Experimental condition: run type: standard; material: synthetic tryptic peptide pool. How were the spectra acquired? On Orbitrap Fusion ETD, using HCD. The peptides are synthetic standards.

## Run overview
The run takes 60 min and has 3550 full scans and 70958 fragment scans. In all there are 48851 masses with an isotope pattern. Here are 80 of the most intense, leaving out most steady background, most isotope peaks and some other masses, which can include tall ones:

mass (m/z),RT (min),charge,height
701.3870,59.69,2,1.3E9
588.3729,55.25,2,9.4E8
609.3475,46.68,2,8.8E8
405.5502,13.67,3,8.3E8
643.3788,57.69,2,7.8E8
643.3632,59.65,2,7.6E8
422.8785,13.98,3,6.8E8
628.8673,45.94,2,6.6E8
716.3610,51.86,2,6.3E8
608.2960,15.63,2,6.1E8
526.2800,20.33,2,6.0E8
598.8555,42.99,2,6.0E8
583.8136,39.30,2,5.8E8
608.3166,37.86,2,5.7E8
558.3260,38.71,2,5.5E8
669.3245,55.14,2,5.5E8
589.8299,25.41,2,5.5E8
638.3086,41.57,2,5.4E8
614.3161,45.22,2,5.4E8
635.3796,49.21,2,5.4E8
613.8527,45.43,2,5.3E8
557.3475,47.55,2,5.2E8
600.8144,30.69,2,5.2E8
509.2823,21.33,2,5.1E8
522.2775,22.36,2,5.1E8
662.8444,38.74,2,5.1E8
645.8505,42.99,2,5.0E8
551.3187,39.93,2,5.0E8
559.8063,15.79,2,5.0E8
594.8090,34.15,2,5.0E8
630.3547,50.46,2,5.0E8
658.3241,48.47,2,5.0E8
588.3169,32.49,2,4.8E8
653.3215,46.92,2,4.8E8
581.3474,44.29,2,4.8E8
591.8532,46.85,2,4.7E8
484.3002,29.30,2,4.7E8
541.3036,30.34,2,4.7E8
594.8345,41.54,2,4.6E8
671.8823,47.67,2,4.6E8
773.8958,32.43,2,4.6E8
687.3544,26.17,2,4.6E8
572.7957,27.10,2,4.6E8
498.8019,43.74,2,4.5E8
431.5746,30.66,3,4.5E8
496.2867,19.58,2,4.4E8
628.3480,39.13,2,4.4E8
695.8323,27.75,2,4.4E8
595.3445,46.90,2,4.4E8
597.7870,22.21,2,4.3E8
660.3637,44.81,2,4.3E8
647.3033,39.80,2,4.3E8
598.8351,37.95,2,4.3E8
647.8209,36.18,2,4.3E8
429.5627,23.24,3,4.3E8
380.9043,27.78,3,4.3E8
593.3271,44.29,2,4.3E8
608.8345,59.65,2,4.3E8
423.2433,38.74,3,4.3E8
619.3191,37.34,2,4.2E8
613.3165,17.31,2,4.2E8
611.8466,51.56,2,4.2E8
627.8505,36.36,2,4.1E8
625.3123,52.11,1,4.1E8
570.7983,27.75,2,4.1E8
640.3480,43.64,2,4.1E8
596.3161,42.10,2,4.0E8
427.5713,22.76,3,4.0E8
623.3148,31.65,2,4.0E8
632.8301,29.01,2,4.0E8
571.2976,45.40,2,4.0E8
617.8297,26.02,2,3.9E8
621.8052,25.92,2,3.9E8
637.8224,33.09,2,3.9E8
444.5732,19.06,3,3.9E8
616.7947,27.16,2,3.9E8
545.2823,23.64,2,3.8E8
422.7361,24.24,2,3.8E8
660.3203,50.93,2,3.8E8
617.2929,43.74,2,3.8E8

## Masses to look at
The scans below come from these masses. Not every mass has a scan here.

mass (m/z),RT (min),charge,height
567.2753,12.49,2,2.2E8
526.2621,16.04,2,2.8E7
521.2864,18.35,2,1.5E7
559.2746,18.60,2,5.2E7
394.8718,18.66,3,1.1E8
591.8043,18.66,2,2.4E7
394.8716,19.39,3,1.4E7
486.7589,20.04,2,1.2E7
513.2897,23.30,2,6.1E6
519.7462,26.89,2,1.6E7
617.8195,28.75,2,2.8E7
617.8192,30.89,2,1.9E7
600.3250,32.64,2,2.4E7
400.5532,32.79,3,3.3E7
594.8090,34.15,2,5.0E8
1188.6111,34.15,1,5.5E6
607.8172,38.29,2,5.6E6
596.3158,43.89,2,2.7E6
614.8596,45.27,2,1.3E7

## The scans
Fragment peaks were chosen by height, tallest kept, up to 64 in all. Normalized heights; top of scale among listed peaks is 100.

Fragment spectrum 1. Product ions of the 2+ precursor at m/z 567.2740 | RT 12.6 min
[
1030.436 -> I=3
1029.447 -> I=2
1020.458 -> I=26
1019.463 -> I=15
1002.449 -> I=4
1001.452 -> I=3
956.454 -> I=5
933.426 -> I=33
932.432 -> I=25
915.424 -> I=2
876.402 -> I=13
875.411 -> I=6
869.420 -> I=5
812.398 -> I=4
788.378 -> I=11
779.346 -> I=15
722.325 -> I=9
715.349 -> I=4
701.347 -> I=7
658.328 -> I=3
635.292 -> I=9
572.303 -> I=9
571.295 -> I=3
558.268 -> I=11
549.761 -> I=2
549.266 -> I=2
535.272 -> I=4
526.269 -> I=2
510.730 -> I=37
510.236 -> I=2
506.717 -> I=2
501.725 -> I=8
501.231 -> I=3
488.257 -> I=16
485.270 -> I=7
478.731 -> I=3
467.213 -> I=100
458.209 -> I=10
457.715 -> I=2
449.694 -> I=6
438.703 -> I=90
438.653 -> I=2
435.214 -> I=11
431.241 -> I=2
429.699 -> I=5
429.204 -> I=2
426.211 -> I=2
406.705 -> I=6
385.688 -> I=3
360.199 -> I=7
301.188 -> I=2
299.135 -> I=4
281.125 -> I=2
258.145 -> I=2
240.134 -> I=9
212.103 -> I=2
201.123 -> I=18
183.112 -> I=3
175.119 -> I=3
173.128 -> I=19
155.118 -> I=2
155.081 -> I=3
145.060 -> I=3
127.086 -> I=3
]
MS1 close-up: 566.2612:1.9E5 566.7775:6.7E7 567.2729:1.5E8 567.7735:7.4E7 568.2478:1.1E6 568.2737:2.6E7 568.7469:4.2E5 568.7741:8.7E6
Labelled peaks: 127.086 GP-CO internal, 145.060 SG internal, 155.081 GP internal, 173.128 a2, 175.119 y1, 183.112 b2-H2O, 201.123 b2, 212.103 GPG internal, 240.134 b3-H2O, 258.145 b3, 299.135 SGPG internal, 360.199 y3, 406.705 y9-CH4SO^2+, 429.699 y9-H2O^2+, 435.214 y10-CH4SO^2+, 438.703 y9^2+, 458.209 y10-H2O^2+, 467.213 y10^2+, 478.731 y11-CH4SO^2+, 488.257 y5, 501.725 y11-H2O^2+, 510.730 y11^2+, 535.272 p-CH4SO^2+, 558.268 p-H2O^2+, 571.295 y6-CH4SO, 635.292 y6, 658.328 y7-CH4SO, 715.349 y8-CH4SO, 722.325 y7, 779.346 y8, 812.398 y9-CH4SO, 869.420 y10-CH4SO, 876.402 y9, 933.426 y10, 956.454 y11-CH4SO, 1002.449 y11-H2O, 1020.458 y11
Best hit: ISGPGSM(+15.99)GAGQR
Assignment confidence: 99%
Likely also present: LSGSSESPSGPK, 2+, precursor 566.78. Ions: 301.188 y3, 485.270 y5, 572.303 y6, 701.347 y7, 788.378 y8, 875.411 y9, 932.432 y10, 1019.463 y11

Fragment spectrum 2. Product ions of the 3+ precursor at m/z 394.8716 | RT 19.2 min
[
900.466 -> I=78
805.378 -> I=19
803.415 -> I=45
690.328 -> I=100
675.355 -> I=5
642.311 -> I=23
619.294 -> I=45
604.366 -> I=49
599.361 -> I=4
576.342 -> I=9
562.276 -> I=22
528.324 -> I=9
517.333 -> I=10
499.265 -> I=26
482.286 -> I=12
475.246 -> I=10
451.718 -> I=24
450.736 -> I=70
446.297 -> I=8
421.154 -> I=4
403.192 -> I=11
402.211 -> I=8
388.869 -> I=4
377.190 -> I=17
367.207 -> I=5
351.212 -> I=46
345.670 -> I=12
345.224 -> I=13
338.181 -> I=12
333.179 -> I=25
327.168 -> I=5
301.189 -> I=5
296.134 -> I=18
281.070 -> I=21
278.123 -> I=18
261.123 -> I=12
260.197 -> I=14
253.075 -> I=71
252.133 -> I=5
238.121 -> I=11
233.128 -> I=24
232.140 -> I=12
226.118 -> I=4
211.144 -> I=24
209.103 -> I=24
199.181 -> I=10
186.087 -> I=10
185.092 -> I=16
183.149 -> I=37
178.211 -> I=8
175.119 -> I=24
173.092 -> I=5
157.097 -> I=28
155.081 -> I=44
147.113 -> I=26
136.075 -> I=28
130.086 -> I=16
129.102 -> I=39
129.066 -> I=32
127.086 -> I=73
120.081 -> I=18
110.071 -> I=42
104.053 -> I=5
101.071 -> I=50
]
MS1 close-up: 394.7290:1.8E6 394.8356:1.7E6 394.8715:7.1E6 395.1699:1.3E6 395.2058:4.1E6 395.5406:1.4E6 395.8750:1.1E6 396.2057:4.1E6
Labelled peaks: 101.071 a2, 110.071 Imm-H, 127.086 GP-CO internal, 129.066 b2, 136.075 Imm-Y, 155.081 GP internal, 175.119 y1, 183.149 PL-CO internal, 186.087 b3, 211.144 PL internal, 226.118 AGP internal, 238.121 y3^2+, 252.133 GPP internal, 333.179 y9^3+, 338.181 y2, 345.670 y6^2+, 388.869 p-H2O^3+, 402.211 y7^2+, 450.736 y8^2+, 475.246 y3, 499.265 y9^2+, 562.276 y4, 619.294 y5, 690.328 y6, 803.415 y7, 900.466 y8
Best hit: GAGPPLAGSHYR
Assignment confidence: 99%

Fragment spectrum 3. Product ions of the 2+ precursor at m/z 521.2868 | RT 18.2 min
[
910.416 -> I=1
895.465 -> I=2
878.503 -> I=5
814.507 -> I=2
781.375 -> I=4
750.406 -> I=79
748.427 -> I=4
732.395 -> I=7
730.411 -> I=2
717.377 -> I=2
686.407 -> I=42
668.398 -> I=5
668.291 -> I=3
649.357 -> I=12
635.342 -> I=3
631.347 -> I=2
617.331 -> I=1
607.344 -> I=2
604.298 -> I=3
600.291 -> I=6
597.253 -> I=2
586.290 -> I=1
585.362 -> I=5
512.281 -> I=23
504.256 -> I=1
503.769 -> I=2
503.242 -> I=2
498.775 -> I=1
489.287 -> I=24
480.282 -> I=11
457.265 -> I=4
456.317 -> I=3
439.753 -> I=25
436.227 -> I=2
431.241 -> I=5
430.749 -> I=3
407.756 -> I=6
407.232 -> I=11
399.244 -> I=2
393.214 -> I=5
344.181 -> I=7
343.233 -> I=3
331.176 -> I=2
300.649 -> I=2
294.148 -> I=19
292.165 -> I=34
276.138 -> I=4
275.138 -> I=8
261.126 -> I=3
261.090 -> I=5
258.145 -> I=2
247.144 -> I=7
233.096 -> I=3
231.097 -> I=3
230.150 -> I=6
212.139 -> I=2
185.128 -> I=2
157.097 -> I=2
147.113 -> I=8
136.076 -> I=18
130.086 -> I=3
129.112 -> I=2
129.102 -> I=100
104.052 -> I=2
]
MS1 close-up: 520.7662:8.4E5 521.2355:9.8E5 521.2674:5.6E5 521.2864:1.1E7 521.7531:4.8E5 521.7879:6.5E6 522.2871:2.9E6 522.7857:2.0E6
Labelled peaks: 104.052 Imm-M, 129.102 y1-H2O, 130.086 y1-NH3, 136.076 Imm-Y, 147.113 y1, 230.150 y2-CH4SO, 231.097 TE internal, 261.126 IM(+15.99) internal, 275.138 b2-NH3, 276.138 y2-H2O, 292.165 b2, 294.148 y2, 343.233 y3-CH4SO, 344.181 TEI internal, 393.214 b3, 407.232 y3, 407.756 y7-CH4SO^2+, 430.749 y7-H2O^2+, 431.241 y7-NH3^2+, 439.753 y7^2+, 456.317 y4-CH4SO, 457.265 TEII internal, 489.287 p-CH4SO^2+, 512.281 p-H2O^2+, 585.362 y5-CH4SO, 607.344 a5, 617.331 b5-H2O, 631.347 y5-H2O, 635.342 b5, 649.357 y5, 686.407 y6-CH4SO, 730.411 b6-H2O, 732.395 y6-H2O, 748.427 b6, 750.406 y6, 814.507 y7-CH4SO, 878.503 y7, 895.465 b7
Best hit: YKTEIIM(+15.99)K
Assignment confidence: 99%

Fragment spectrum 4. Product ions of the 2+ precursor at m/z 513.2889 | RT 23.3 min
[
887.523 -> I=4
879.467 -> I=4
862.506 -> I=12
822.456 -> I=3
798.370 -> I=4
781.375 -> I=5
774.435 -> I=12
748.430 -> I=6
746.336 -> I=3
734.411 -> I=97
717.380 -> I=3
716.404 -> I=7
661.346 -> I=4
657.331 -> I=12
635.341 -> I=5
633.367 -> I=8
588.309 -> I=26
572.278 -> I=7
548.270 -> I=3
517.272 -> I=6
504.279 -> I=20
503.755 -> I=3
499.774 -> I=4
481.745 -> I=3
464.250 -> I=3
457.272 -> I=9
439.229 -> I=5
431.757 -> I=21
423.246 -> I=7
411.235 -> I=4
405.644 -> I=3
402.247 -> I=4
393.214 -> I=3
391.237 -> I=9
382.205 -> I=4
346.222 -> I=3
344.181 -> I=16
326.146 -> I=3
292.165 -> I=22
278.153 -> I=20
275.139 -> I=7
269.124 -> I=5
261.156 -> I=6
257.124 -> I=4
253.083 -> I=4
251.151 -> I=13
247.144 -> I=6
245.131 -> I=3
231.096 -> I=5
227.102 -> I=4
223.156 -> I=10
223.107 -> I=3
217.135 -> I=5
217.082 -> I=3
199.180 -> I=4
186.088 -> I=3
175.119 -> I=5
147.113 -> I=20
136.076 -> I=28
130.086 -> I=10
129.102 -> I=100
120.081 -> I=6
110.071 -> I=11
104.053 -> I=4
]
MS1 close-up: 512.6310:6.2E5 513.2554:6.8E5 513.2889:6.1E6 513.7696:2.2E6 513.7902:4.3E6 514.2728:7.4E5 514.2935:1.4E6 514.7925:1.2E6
Compared with scan 3, this peptide measures about 16.00 Da lighter. Recurring here: that scan's b2, b3, b5, b6 and y1. Moved by the same mass: that scan's b7 to 879.467, y2 to 278.153, y3 to 391.237, y5 to 633.367, y6 to 734.411.
Labelled peaks: 104.053 Imm-M, 129.102 y1-H2O, 130.086 y1-NH3, 136.076 Imm-Y, 147.113 y1, 217.135 IM-CO internal, 231.096 TE internal, 245.131 IM internal, 275.139 b2-NH3, 278.153 y2, 292.165 b2, 344.181 TEI internal, 391.237 y3, 393.214 b3, 423.246 y7-NH3^2+, 431.757 y7^2+, 457.272 TEII internal, 504.279 p-H2O^2+, 633.367 y5, 635.341 b5, 716.404 y6-H2O, 717.380 y6-NH3, 734.411 y6, 748.430 b6, 862.506 y7, 879.467 b7
Best hit: YKTEIIMK
Assignment confidence: 99%

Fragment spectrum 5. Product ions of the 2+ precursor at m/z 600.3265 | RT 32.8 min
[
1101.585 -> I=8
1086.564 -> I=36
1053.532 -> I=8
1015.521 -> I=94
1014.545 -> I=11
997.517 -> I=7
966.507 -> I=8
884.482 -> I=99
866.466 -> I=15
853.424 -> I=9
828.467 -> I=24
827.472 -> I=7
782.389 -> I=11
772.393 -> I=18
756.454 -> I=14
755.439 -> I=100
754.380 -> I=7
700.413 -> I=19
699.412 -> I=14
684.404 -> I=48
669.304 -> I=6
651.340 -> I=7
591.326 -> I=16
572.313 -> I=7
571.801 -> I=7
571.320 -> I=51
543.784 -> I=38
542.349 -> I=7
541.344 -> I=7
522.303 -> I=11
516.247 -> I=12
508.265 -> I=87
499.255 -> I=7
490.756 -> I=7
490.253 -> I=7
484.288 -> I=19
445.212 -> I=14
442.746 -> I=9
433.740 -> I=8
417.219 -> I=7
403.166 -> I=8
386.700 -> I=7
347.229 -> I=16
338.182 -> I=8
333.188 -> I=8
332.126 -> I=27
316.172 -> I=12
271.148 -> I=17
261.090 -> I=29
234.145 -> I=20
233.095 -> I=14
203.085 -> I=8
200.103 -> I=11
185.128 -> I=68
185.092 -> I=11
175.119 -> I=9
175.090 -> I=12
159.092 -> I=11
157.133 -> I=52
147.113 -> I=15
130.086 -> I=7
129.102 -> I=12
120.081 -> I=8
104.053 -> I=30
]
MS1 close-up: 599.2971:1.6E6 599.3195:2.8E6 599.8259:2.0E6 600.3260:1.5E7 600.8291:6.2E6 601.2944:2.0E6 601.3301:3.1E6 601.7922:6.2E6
Labelled peaks: 104.053 Imm-M, 129.102 y1-H2O, 130.086 y1-NH3, 147.113 y1, 157.133 a2, 175.090 AM-CO internal, 185.128 b2, 203.085 AM internal, 233.095 ME-CO internal, 234.145 y2, 261.090 ME internal, 316.172 b3, 332.126 AME internal, 338.182 LSH internal, 347.229 y3, 403.166 AMEA internal, 417.219 a4, 433.740 y8-H2O^2+, 442.746 y8^2+, 445.212 b4, 484.288 y4, 499.255 y9-H2O^2+, 508.265 y9^2+, 516.247 b5, 543.784 y10^2+, 571.320 y5, 572.313 y5 M+1, 591.326 p-H2O^2+, 684.404 y6, 755.439 y7, 756.454 y7 M+1, 853.424 b8, 866.466 y8-H2O, 884.482 y8, 966.507 b9, 997.517 y9-H2O, 1015.521 y9, 1053.532 b10, 1086.564 y10
Best hit: LAMEALSHLSK
Assignment confidence: 99%

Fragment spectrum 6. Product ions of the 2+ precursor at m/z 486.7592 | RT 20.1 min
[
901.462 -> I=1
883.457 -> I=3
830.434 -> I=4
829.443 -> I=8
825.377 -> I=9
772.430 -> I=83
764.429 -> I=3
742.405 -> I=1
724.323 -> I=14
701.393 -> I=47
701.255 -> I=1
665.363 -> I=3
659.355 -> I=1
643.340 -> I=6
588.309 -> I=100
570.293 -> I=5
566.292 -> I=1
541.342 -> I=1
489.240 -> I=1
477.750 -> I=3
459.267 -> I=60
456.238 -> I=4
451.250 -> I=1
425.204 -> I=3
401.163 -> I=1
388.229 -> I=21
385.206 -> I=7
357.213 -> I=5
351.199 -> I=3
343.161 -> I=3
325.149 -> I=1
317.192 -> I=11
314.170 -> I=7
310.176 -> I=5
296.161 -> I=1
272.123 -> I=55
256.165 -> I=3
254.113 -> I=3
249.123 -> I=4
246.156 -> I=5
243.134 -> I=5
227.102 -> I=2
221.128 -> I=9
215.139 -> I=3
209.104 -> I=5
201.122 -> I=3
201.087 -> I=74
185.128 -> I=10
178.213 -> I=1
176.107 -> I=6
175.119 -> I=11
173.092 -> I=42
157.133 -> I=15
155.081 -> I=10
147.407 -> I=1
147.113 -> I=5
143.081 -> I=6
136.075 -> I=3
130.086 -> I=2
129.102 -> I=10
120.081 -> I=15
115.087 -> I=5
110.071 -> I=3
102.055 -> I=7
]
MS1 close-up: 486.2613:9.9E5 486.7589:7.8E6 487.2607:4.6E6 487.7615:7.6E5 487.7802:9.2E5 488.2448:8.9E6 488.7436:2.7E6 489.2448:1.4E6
Labelled peaks: 102.055 Imm-E, 115.087 AA-CO internal, 143.081 AA internal, 157.133 AL-CO internal, 173.092 a2, 175.119 y1, 185.128 AL internal, 201.087 b2, 215.139 LE-CO internal, 243.134 LE internal, 246.156 y2, 254.113 b3-H2O, 272.123 b3, 296.161 EAL-H2O internal, 314.170 EAL internal, 317.192 y3, 343.161 EAAA internal, 351.199 y7^2+, 357.213 a4, 385.206 b4, 388.229 y4, 459.267 y5, 477.750 p-H2O^2+, 570.293 y6-H2O, 588.309 y6, 701.393 y7, 772.430 y8, 883.457 y9-H2O
Best hit: AEALEAAAAR
Assignment confidence: 99%

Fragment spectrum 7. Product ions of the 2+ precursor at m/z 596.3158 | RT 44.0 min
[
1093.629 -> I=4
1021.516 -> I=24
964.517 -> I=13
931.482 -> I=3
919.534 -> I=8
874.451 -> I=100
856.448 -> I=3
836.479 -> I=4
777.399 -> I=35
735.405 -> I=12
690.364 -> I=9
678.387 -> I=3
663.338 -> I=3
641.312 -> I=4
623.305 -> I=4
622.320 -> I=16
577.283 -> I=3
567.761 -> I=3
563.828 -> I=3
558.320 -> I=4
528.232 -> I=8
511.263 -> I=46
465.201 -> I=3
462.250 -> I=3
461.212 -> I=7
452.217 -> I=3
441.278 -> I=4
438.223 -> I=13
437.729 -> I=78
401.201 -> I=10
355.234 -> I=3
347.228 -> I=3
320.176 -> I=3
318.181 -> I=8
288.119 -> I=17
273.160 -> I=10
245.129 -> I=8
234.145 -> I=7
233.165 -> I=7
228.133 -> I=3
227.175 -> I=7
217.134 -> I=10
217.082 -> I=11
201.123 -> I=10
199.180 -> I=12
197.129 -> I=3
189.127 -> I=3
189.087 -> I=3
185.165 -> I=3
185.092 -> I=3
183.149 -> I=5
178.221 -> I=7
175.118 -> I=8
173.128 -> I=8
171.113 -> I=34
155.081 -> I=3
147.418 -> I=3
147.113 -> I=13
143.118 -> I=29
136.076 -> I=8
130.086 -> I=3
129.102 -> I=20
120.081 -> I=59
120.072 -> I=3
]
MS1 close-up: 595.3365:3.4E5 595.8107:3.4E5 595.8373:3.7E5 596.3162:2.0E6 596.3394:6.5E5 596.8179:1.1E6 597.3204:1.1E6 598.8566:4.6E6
Labelled peaks: 120.081 Imm-F, 129.102 y1-H2O, 130.086 y1-NH3, 143.118 a2, 147.113 y1, 171.113 b2, 173.128 SL-CO internal, 185.092 PS internal, 201.123 SL internal, 217.134 FP-CO internal, 234.145 y2, 245.129 FP internal, 318.181 b3, 347.228 y3, 437.729 y8^2+, 438.223 y8^2+ M+1, 462.250 y4, 511.263 y9^2+, 528.232 PSLDD internal, 577.283 y5, 641.312 PSLDDI internal, 690.364 y6, 777.399 y7, 874.451 y8, 1021.516 y9
Best hit: AVFPSLDDISK
Assignment confidence: 99%

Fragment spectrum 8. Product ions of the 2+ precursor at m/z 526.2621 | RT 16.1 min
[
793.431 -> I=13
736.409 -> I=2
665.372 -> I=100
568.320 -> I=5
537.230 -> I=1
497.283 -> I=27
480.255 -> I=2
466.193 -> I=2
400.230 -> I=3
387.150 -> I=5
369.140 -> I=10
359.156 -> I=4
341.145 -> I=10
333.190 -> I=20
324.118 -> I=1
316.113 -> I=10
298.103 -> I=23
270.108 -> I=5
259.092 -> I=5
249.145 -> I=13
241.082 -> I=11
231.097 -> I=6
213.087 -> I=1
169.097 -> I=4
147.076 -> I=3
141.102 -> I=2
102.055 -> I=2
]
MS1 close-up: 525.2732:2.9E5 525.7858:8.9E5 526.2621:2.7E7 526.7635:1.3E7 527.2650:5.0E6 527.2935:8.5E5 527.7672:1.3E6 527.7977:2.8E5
Labelled peaks: 102.055 a1, 141.102 AP-CO internal, 169.097 AP internal, 231.097 a2, 241.082 b2-H2O, 249.145 y5^2+, 259.092 b2, 298.103 b3-H2O, 316.113 b3, 333.190 y7^2+, 359.156 a4, 369.140 b4-H2O, 387.150 b4, 400.230 y4, 466.193 b5-H2O, 480.255 y5-NH3, 497.283 y5, 537.230 b6-H2O, 568.320 y6, 665.372 y7, 736.409 y8, 793.431 y9
Best hit: EEGAPAPPGAR
Assignment confidence: 99%

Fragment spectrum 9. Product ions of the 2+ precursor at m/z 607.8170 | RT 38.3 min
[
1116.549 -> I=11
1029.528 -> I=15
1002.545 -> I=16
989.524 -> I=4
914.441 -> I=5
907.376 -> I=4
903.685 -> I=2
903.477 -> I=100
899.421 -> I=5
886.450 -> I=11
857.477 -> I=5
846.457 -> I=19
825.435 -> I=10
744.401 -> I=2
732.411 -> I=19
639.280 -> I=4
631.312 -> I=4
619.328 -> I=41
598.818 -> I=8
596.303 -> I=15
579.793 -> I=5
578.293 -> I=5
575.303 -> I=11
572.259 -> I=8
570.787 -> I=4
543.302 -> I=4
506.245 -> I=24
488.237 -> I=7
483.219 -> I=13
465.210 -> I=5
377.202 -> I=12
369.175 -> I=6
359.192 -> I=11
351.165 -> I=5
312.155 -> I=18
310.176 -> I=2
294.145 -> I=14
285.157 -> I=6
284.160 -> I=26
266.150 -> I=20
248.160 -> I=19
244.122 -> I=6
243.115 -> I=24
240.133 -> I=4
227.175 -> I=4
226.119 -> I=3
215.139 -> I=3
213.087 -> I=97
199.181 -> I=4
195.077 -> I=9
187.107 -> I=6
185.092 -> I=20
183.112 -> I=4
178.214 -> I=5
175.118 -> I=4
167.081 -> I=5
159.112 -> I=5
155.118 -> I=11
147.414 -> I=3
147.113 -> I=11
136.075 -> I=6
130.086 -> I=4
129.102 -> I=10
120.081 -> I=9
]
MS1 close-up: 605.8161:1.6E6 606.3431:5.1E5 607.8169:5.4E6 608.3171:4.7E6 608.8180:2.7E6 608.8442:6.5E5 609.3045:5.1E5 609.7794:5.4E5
Labelled peaks: 129.102 y1-H2O, 130.086 y1-NH3, 147.113 y1, 185.092 a2, 195.077 b2-H2O, 199.181 IL-CO internal, 213.087 b2, 227.175 IL internal, 248.160 y2, 284.160 a3, 285.157 GNI internal, 294.145 b3-H2O, 312.155 b3, 351.165 b4-H2O, 359.192 y3-H2O, 369.175 b4, 377.202 y3, 465.210 b5-H2O, 483.219 b5, 488.237 y4-H2O, 506.245 y4, 578.293 b6-H2O, 596.303 b6, 619.328 y5, 732.411 y6, 846.457 y7, 886.450 y8-NH3, 903.477 y8, 1002.545 y9
Best hit: (+26.02)-EGVGNILEETK
Assignment confidence: 85%

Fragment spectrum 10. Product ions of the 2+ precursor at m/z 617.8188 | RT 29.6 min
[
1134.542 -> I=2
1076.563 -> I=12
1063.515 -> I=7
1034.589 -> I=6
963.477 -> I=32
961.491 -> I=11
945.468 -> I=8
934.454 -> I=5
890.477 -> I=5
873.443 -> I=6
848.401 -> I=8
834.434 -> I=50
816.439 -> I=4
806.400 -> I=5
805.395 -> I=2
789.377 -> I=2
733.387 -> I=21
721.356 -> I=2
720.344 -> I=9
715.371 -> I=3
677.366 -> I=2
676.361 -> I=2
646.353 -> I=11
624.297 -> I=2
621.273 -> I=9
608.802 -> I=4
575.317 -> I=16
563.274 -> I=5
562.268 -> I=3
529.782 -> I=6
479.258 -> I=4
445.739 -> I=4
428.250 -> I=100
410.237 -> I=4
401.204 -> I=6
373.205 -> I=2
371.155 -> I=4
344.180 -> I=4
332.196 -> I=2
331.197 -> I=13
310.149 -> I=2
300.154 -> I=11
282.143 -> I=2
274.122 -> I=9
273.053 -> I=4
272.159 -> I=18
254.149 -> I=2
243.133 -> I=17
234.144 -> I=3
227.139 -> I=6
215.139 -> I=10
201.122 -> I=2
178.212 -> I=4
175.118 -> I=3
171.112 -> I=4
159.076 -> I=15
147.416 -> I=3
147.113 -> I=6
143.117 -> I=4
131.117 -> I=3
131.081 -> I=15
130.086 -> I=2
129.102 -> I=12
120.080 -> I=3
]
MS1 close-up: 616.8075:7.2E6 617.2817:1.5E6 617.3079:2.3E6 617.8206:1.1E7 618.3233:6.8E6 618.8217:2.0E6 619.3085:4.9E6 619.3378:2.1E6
Labelled peaks: 120.080 Imm-F, 129.102 y1-H2O, 130.086 y1-NH3, 131.081 a2, 147.113 y1, 159.076 b2, 215.139 LE-CO internal, 234.144 y2, 243.133 LE internal, 254.149 b3-H2O, 272.159 b3, 282.143 PPS internal, 331.197 y3, 332.196 y3 M+1, 344.180 LET internal, 373.205 a4, 401.204 b4, 410.237 y4-H2O, 428.250 y4, 529.782 y10-H2O^2+, 575.317 y5, 646.353 y6, 715.371 y7-H2O, 733.387 y7, 789.377 b8-H2O, 834.434 y8, 945.468 y9-H2O, 963.477 y9, 1076.563 y10
Best hit: SALETSAFPPSK
Assignment confidence: 99%

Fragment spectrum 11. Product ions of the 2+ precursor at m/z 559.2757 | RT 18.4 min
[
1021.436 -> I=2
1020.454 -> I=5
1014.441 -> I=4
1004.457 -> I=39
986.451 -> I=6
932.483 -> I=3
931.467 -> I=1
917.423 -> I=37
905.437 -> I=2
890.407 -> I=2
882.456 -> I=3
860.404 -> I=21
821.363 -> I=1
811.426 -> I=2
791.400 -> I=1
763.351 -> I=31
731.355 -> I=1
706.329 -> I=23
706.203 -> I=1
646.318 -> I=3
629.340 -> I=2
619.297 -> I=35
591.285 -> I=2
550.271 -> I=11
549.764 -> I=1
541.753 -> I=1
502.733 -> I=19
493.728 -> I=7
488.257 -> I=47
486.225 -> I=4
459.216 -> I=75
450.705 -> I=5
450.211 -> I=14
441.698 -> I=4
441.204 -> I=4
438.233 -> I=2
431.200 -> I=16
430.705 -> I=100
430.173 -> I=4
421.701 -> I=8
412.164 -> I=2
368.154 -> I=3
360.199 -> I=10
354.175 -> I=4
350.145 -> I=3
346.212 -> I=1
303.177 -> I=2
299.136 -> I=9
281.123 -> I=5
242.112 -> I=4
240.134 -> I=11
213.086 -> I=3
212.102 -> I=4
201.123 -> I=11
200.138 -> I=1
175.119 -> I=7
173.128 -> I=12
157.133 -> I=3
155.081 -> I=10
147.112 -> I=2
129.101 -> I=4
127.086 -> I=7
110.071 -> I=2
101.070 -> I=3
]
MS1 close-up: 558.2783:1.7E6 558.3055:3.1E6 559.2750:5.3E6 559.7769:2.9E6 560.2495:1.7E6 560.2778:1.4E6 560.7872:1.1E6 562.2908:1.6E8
Relative to scan 1, this peptide measures about 16.00 Da lighter. The peaks in common include scan 1's b2, y1, y3 and y5. Shifted by that mass, divided by the ion's charge: that scan's y6 to 619.297, y7 to 706.329, y8 to 763.351, y9 to 860.404, y9^2+ to 430.705.
Labelled peaks: 101.070 Imm-Q, 127.086 GP-CO internal, 155.081 GP internal, 173.128 a2, 175.119 y1, 201.123 b2, 212.102 GPG internal, 240.134 b3-H2O, 242.112 SGP internal, 299.136 SGPG internal, 303.177 y2, 360.199 y3, 421.701 y9-H2O^2+, 430.173 PGSMG internal, 430.705 y9^2+, 431.200 y9^2+ M+1, 450.211 y10-H2O^2+, 450.705 y10-NH3^2+, 459.216 y10^2+, 488.257 y5, 493.728 y11-H2O^2+, 502.733 y11^2+, 550.271 p-H2O^2+, 619.297 y6, 706.329 y7, 763.351 y8, 860.404 y9, 917.423 y10, 986.451 y11-H2O, 1004.457 y11
Best hit: ISGPGSMGAGQR
Assignment confidence: 99%

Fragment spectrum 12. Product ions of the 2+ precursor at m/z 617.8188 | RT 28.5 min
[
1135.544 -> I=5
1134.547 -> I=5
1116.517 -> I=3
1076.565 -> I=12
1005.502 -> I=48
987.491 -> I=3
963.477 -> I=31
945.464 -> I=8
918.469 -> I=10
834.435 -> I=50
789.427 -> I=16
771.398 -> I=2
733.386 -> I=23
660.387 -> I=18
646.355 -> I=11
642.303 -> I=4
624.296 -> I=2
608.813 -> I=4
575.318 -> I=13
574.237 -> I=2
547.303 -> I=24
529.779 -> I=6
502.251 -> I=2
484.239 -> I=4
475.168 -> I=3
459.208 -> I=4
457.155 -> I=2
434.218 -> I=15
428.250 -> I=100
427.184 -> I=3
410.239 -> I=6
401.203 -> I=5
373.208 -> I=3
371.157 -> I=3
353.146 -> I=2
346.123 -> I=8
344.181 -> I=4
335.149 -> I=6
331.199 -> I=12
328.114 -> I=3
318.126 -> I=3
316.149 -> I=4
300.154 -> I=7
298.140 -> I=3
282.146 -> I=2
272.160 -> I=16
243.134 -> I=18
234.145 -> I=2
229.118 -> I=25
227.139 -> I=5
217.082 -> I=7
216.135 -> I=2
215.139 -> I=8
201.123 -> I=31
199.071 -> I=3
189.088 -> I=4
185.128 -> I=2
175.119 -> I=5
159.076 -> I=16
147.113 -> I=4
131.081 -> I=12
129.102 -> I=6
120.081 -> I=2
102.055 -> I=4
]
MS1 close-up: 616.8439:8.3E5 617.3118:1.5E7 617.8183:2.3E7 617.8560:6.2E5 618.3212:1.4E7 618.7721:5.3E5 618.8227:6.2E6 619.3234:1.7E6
Same precursor as scan 10. Shared peaks include that scan's y3, y4, y5, y6, y7, y8, y9 and y10.
Labelled peaks: 102.055 Imm-E, 120.081 Imm-F, 129.102 y1-H2O, 131.081 a2, 147.113 y1, 159.076 b2, 185.128 AL internal, 189.088 TS internal, 215.139 LE-CO internal, 216.135 y2-H2O, 234.145 y2, 243.134 LE internal, 272.160 b3, 282.146 PPS internal, 318.126 ETS internal, 331.199 y3, 344.181 LET internal, 373.208 a4, 401.203 b4, 410.239 y4-H2O, 428.250 y4, 484.239 b5-H2O, 502.251 b5, 529.779 y10-H2O^2+, 575.318 y5, 608.813 p-H2O^2+, 642.303 b7-H2O, 646.355 y6, 733.386 y7, 834.435 y8, 945.464 y9-H2O, 963.477 y9, 1076.565 y10
Best hit: SALETSAFPPSK
Assignment confidence: 99%

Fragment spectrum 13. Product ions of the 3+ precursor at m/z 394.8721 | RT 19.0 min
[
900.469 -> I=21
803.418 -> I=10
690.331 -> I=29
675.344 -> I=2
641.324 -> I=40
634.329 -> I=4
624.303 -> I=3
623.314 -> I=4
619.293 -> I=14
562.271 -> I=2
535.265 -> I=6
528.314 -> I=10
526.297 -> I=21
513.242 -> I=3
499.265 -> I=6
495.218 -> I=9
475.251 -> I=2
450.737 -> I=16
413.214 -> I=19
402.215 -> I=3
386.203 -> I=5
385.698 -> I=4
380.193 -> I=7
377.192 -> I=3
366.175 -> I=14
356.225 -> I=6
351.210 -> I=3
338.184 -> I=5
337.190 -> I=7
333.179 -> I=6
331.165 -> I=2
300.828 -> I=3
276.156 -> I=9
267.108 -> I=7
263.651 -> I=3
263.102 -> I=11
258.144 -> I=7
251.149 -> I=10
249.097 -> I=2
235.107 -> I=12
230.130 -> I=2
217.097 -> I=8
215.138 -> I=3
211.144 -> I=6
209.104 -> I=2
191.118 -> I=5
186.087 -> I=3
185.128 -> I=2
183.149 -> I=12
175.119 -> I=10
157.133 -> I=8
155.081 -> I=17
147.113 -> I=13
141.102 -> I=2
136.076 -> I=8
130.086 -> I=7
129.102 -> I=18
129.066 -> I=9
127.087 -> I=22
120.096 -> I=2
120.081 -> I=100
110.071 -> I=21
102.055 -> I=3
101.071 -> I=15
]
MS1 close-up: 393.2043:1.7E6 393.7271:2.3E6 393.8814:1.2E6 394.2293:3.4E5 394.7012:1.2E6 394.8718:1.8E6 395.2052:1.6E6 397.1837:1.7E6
The same precursor as scan 2 and at about the same time. Shared peaks include that scan's y5, y6, y7, y7^2+, y8, y8^2+, y9^2+ and y9^3+.
Labelled peaks: 101.071 a2, 110.071 Imm-H, 129.066 b2, 136.076 Imm-Y, 175.119 y1, 186.087 b3, 333.179 y9^3+, 338.184 y2, 380.193 b5, 402.215 y7^2+, 450.737 y8^2+, 499.265 y9^2+, 562.271 y4, 619.293 y5, 690.331 y6, 803.418 y7, 900.469 y8
Best hit: GAGPPLAGSHYR
Assignment confidence: 99%

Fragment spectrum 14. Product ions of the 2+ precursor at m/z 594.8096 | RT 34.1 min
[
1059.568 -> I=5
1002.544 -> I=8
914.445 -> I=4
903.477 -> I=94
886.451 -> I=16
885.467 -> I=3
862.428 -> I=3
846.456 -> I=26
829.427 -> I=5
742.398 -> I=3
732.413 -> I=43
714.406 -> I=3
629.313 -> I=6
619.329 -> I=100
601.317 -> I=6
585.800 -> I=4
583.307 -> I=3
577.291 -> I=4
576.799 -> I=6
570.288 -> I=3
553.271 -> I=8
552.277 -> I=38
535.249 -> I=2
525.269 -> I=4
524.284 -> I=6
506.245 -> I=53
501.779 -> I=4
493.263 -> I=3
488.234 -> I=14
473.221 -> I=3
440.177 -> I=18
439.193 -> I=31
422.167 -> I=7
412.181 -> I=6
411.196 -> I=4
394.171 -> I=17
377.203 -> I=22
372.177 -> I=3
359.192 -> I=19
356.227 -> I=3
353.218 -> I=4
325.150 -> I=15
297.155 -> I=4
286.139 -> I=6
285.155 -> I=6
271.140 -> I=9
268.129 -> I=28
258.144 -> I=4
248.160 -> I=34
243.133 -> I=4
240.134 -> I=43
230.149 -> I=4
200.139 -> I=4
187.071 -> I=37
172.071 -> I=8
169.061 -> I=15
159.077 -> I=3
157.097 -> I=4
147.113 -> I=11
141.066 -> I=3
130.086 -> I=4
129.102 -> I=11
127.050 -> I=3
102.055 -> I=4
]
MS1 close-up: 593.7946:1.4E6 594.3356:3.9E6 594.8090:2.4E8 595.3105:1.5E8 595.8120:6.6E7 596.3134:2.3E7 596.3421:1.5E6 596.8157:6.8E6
Relative to scan 9, this peptide measures about 26.01 Da lighter. The peaks in common include scan 9's y2, y3, y4, y5, y6, y7, y8 and y9. Moved by the same mass: scan 9's b2 to 187.071, b3 to 286.139, b6 to 570.288.
Labelled peaks: 102.055 a1, 129.102 y1-H2O, 130.086 y1-NH3, 147.113 y1, 157.097 GV internal, 159.077 a2, 169.061 b2-H2O, 172.071 GN internal, 187.071 b2, 230.149 y2-H2O, 243.133 LE internal, 248.160 y2, 258.144 a3, 268.129 b3-H2O, 271.140 VGN internal, 285.155 GNI internal, 286.139 b3, 325.150 b4-H2O, 359.192 y3-H2O, 372.177 LEE internal, 377.203 y3, 439.193 b5-H2O, 440.177 b5-NH3, 473.221 LEET internal, 488.234 y4-H2O, 493.263 y9-NH3^2+, 501.779 y9^2+, 506.245 y4, 552.277 b6-H2O, 553.271 b6-H2O M+1, 570.288 b6, 585.800 p-H2O^2+, 601.317 y5-H2O, 619.329 y5, 714.406 y6-H2O, 732.413 y6, 829.427 y7-NH3, 846.456 y7, 885.467 y8-H2O, 886.451 y8-NH3, 903.477 y8, 1002.544 y9, 1059.568 y10
Best hit: EGVGNILEETK
Assignment confidence: 99%

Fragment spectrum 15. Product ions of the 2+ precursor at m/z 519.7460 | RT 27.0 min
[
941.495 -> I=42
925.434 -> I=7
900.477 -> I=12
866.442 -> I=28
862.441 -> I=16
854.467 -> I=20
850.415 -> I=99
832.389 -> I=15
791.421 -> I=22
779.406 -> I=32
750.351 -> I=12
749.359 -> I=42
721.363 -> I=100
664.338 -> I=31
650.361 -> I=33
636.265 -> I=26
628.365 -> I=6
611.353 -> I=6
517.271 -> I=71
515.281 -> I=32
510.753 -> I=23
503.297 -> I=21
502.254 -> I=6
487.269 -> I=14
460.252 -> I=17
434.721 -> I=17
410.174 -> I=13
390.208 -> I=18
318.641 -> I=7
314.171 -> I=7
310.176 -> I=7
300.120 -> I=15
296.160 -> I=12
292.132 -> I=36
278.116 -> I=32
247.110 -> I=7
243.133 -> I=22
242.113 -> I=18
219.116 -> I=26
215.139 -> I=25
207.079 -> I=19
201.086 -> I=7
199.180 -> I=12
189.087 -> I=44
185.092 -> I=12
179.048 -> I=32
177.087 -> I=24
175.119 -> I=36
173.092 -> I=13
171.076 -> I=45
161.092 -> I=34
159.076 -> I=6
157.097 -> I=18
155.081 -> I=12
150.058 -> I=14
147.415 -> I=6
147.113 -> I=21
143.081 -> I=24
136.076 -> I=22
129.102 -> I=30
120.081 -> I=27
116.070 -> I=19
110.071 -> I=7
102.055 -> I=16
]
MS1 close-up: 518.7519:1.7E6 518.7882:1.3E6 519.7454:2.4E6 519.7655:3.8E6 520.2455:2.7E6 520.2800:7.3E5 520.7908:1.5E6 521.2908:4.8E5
Labelled peaks: 102.055 Imm-E, 120.081 Imm-F, 161.092 a2, 171.076 b2-H2O, 175.119 y1, 189.087 b2, 300.120 b3-H2O, 460.252 y4, 517.271 y5, 636.265 b7, 664.338 y6, 721.363 y7, 749.359 b8, 750.351 b8 M+1, 832.389 y8-H2O, 850.415 y8
Best hit: STEGFGGLDR
Assignment confidence: 99%

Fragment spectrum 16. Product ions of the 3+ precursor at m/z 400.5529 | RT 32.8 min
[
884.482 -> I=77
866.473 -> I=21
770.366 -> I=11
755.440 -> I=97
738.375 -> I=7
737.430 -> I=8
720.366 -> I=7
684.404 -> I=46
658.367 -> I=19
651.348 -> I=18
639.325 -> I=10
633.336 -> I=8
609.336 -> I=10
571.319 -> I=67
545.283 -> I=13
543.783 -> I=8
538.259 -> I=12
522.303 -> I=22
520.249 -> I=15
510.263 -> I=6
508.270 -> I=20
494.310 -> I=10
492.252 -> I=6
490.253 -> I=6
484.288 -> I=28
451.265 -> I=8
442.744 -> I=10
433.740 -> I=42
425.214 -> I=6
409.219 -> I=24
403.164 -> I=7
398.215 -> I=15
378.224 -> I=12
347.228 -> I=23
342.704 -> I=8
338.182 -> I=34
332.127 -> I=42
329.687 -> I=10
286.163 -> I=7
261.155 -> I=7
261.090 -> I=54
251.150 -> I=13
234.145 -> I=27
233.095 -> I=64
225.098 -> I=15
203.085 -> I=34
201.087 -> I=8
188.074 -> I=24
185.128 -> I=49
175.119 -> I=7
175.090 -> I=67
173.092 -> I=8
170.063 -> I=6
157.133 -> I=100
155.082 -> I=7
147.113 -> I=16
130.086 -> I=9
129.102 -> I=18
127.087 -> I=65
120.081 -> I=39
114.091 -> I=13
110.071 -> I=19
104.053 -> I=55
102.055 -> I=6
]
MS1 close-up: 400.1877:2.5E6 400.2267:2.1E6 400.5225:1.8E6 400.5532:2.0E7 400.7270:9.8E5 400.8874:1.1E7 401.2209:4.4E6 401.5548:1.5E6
The same neutral mass as scan 5, at another charge and at about the same time. Recurring here: that scan's y4, y5, y6, y7, y8, y8^2+, y9^2+ and y10^2+.
Labelled peaks: 102.055 Imm-E, 104.053 Imm-M, 110.071 Imm-H, 129.102 y1-H2O, 130.086 y1-NH3, 147.113 y1, 157.133 a2, 173.092 EA-CO internal, 175.090 AM-CO internal, 185.128 b2, 201.087 EA internal, 203.085 AM internal, 225.098 SH internal, 233.095 ME-CO internal, 234.145 y2, 251.150 HL internal, 261.090 ME internal, 286.163 y5^2+, 332.127 AME internal, 338.182 LSH internal, 342.704 y6^2+, 347.228 y3, 378.224 y7^2+, 403.164 AMEA internal, 409.219 ALSH internal, 425.214 SHLS internal, 433.740 y8-H2O^2+, 442.744 y8^2+, 451.265 LSHL internal, 484.288 y4, 508.270 y9^2+, 543.783 y10^2+, 571.319 y5, 684.404 y6, 737.430 y7-H2O, 755.440 y7, 866.473 y8-H2O, 884.482 y8
Best hit: LAMEALSHLSK
Assignment confidence: 99%

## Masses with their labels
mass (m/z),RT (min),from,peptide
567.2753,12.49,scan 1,ISGPGSM(+15.99)GAGQR
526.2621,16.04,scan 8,EEGAPAPPGAR
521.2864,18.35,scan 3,YKTEIIM(+15.99)K
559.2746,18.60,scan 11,ISGPGSMGAGQR
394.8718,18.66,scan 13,GAGPPLAGSHYR
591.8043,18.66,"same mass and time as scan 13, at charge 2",GAGPPLAGSHYR
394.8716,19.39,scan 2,GAGPPLAGSHYR
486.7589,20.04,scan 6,AEALEAAAAR
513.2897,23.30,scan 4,YKTEIIMK
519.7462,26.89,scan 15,STEGFGGLDR
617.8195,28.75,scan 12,SALETSAFPPSK
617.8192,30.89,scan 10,SALETSAFPPSK
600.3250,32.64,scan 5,LAMEALSHLSK
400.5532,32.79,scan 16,LAMEALSHLSK
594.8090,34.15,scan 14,EGVGNILEETK
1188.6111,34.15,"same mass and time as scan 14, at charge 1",EGVGNILEETK
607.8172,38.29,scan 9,(+26.02)-EGVGNILEETK
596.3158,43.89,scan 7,AVFPSLDDISK
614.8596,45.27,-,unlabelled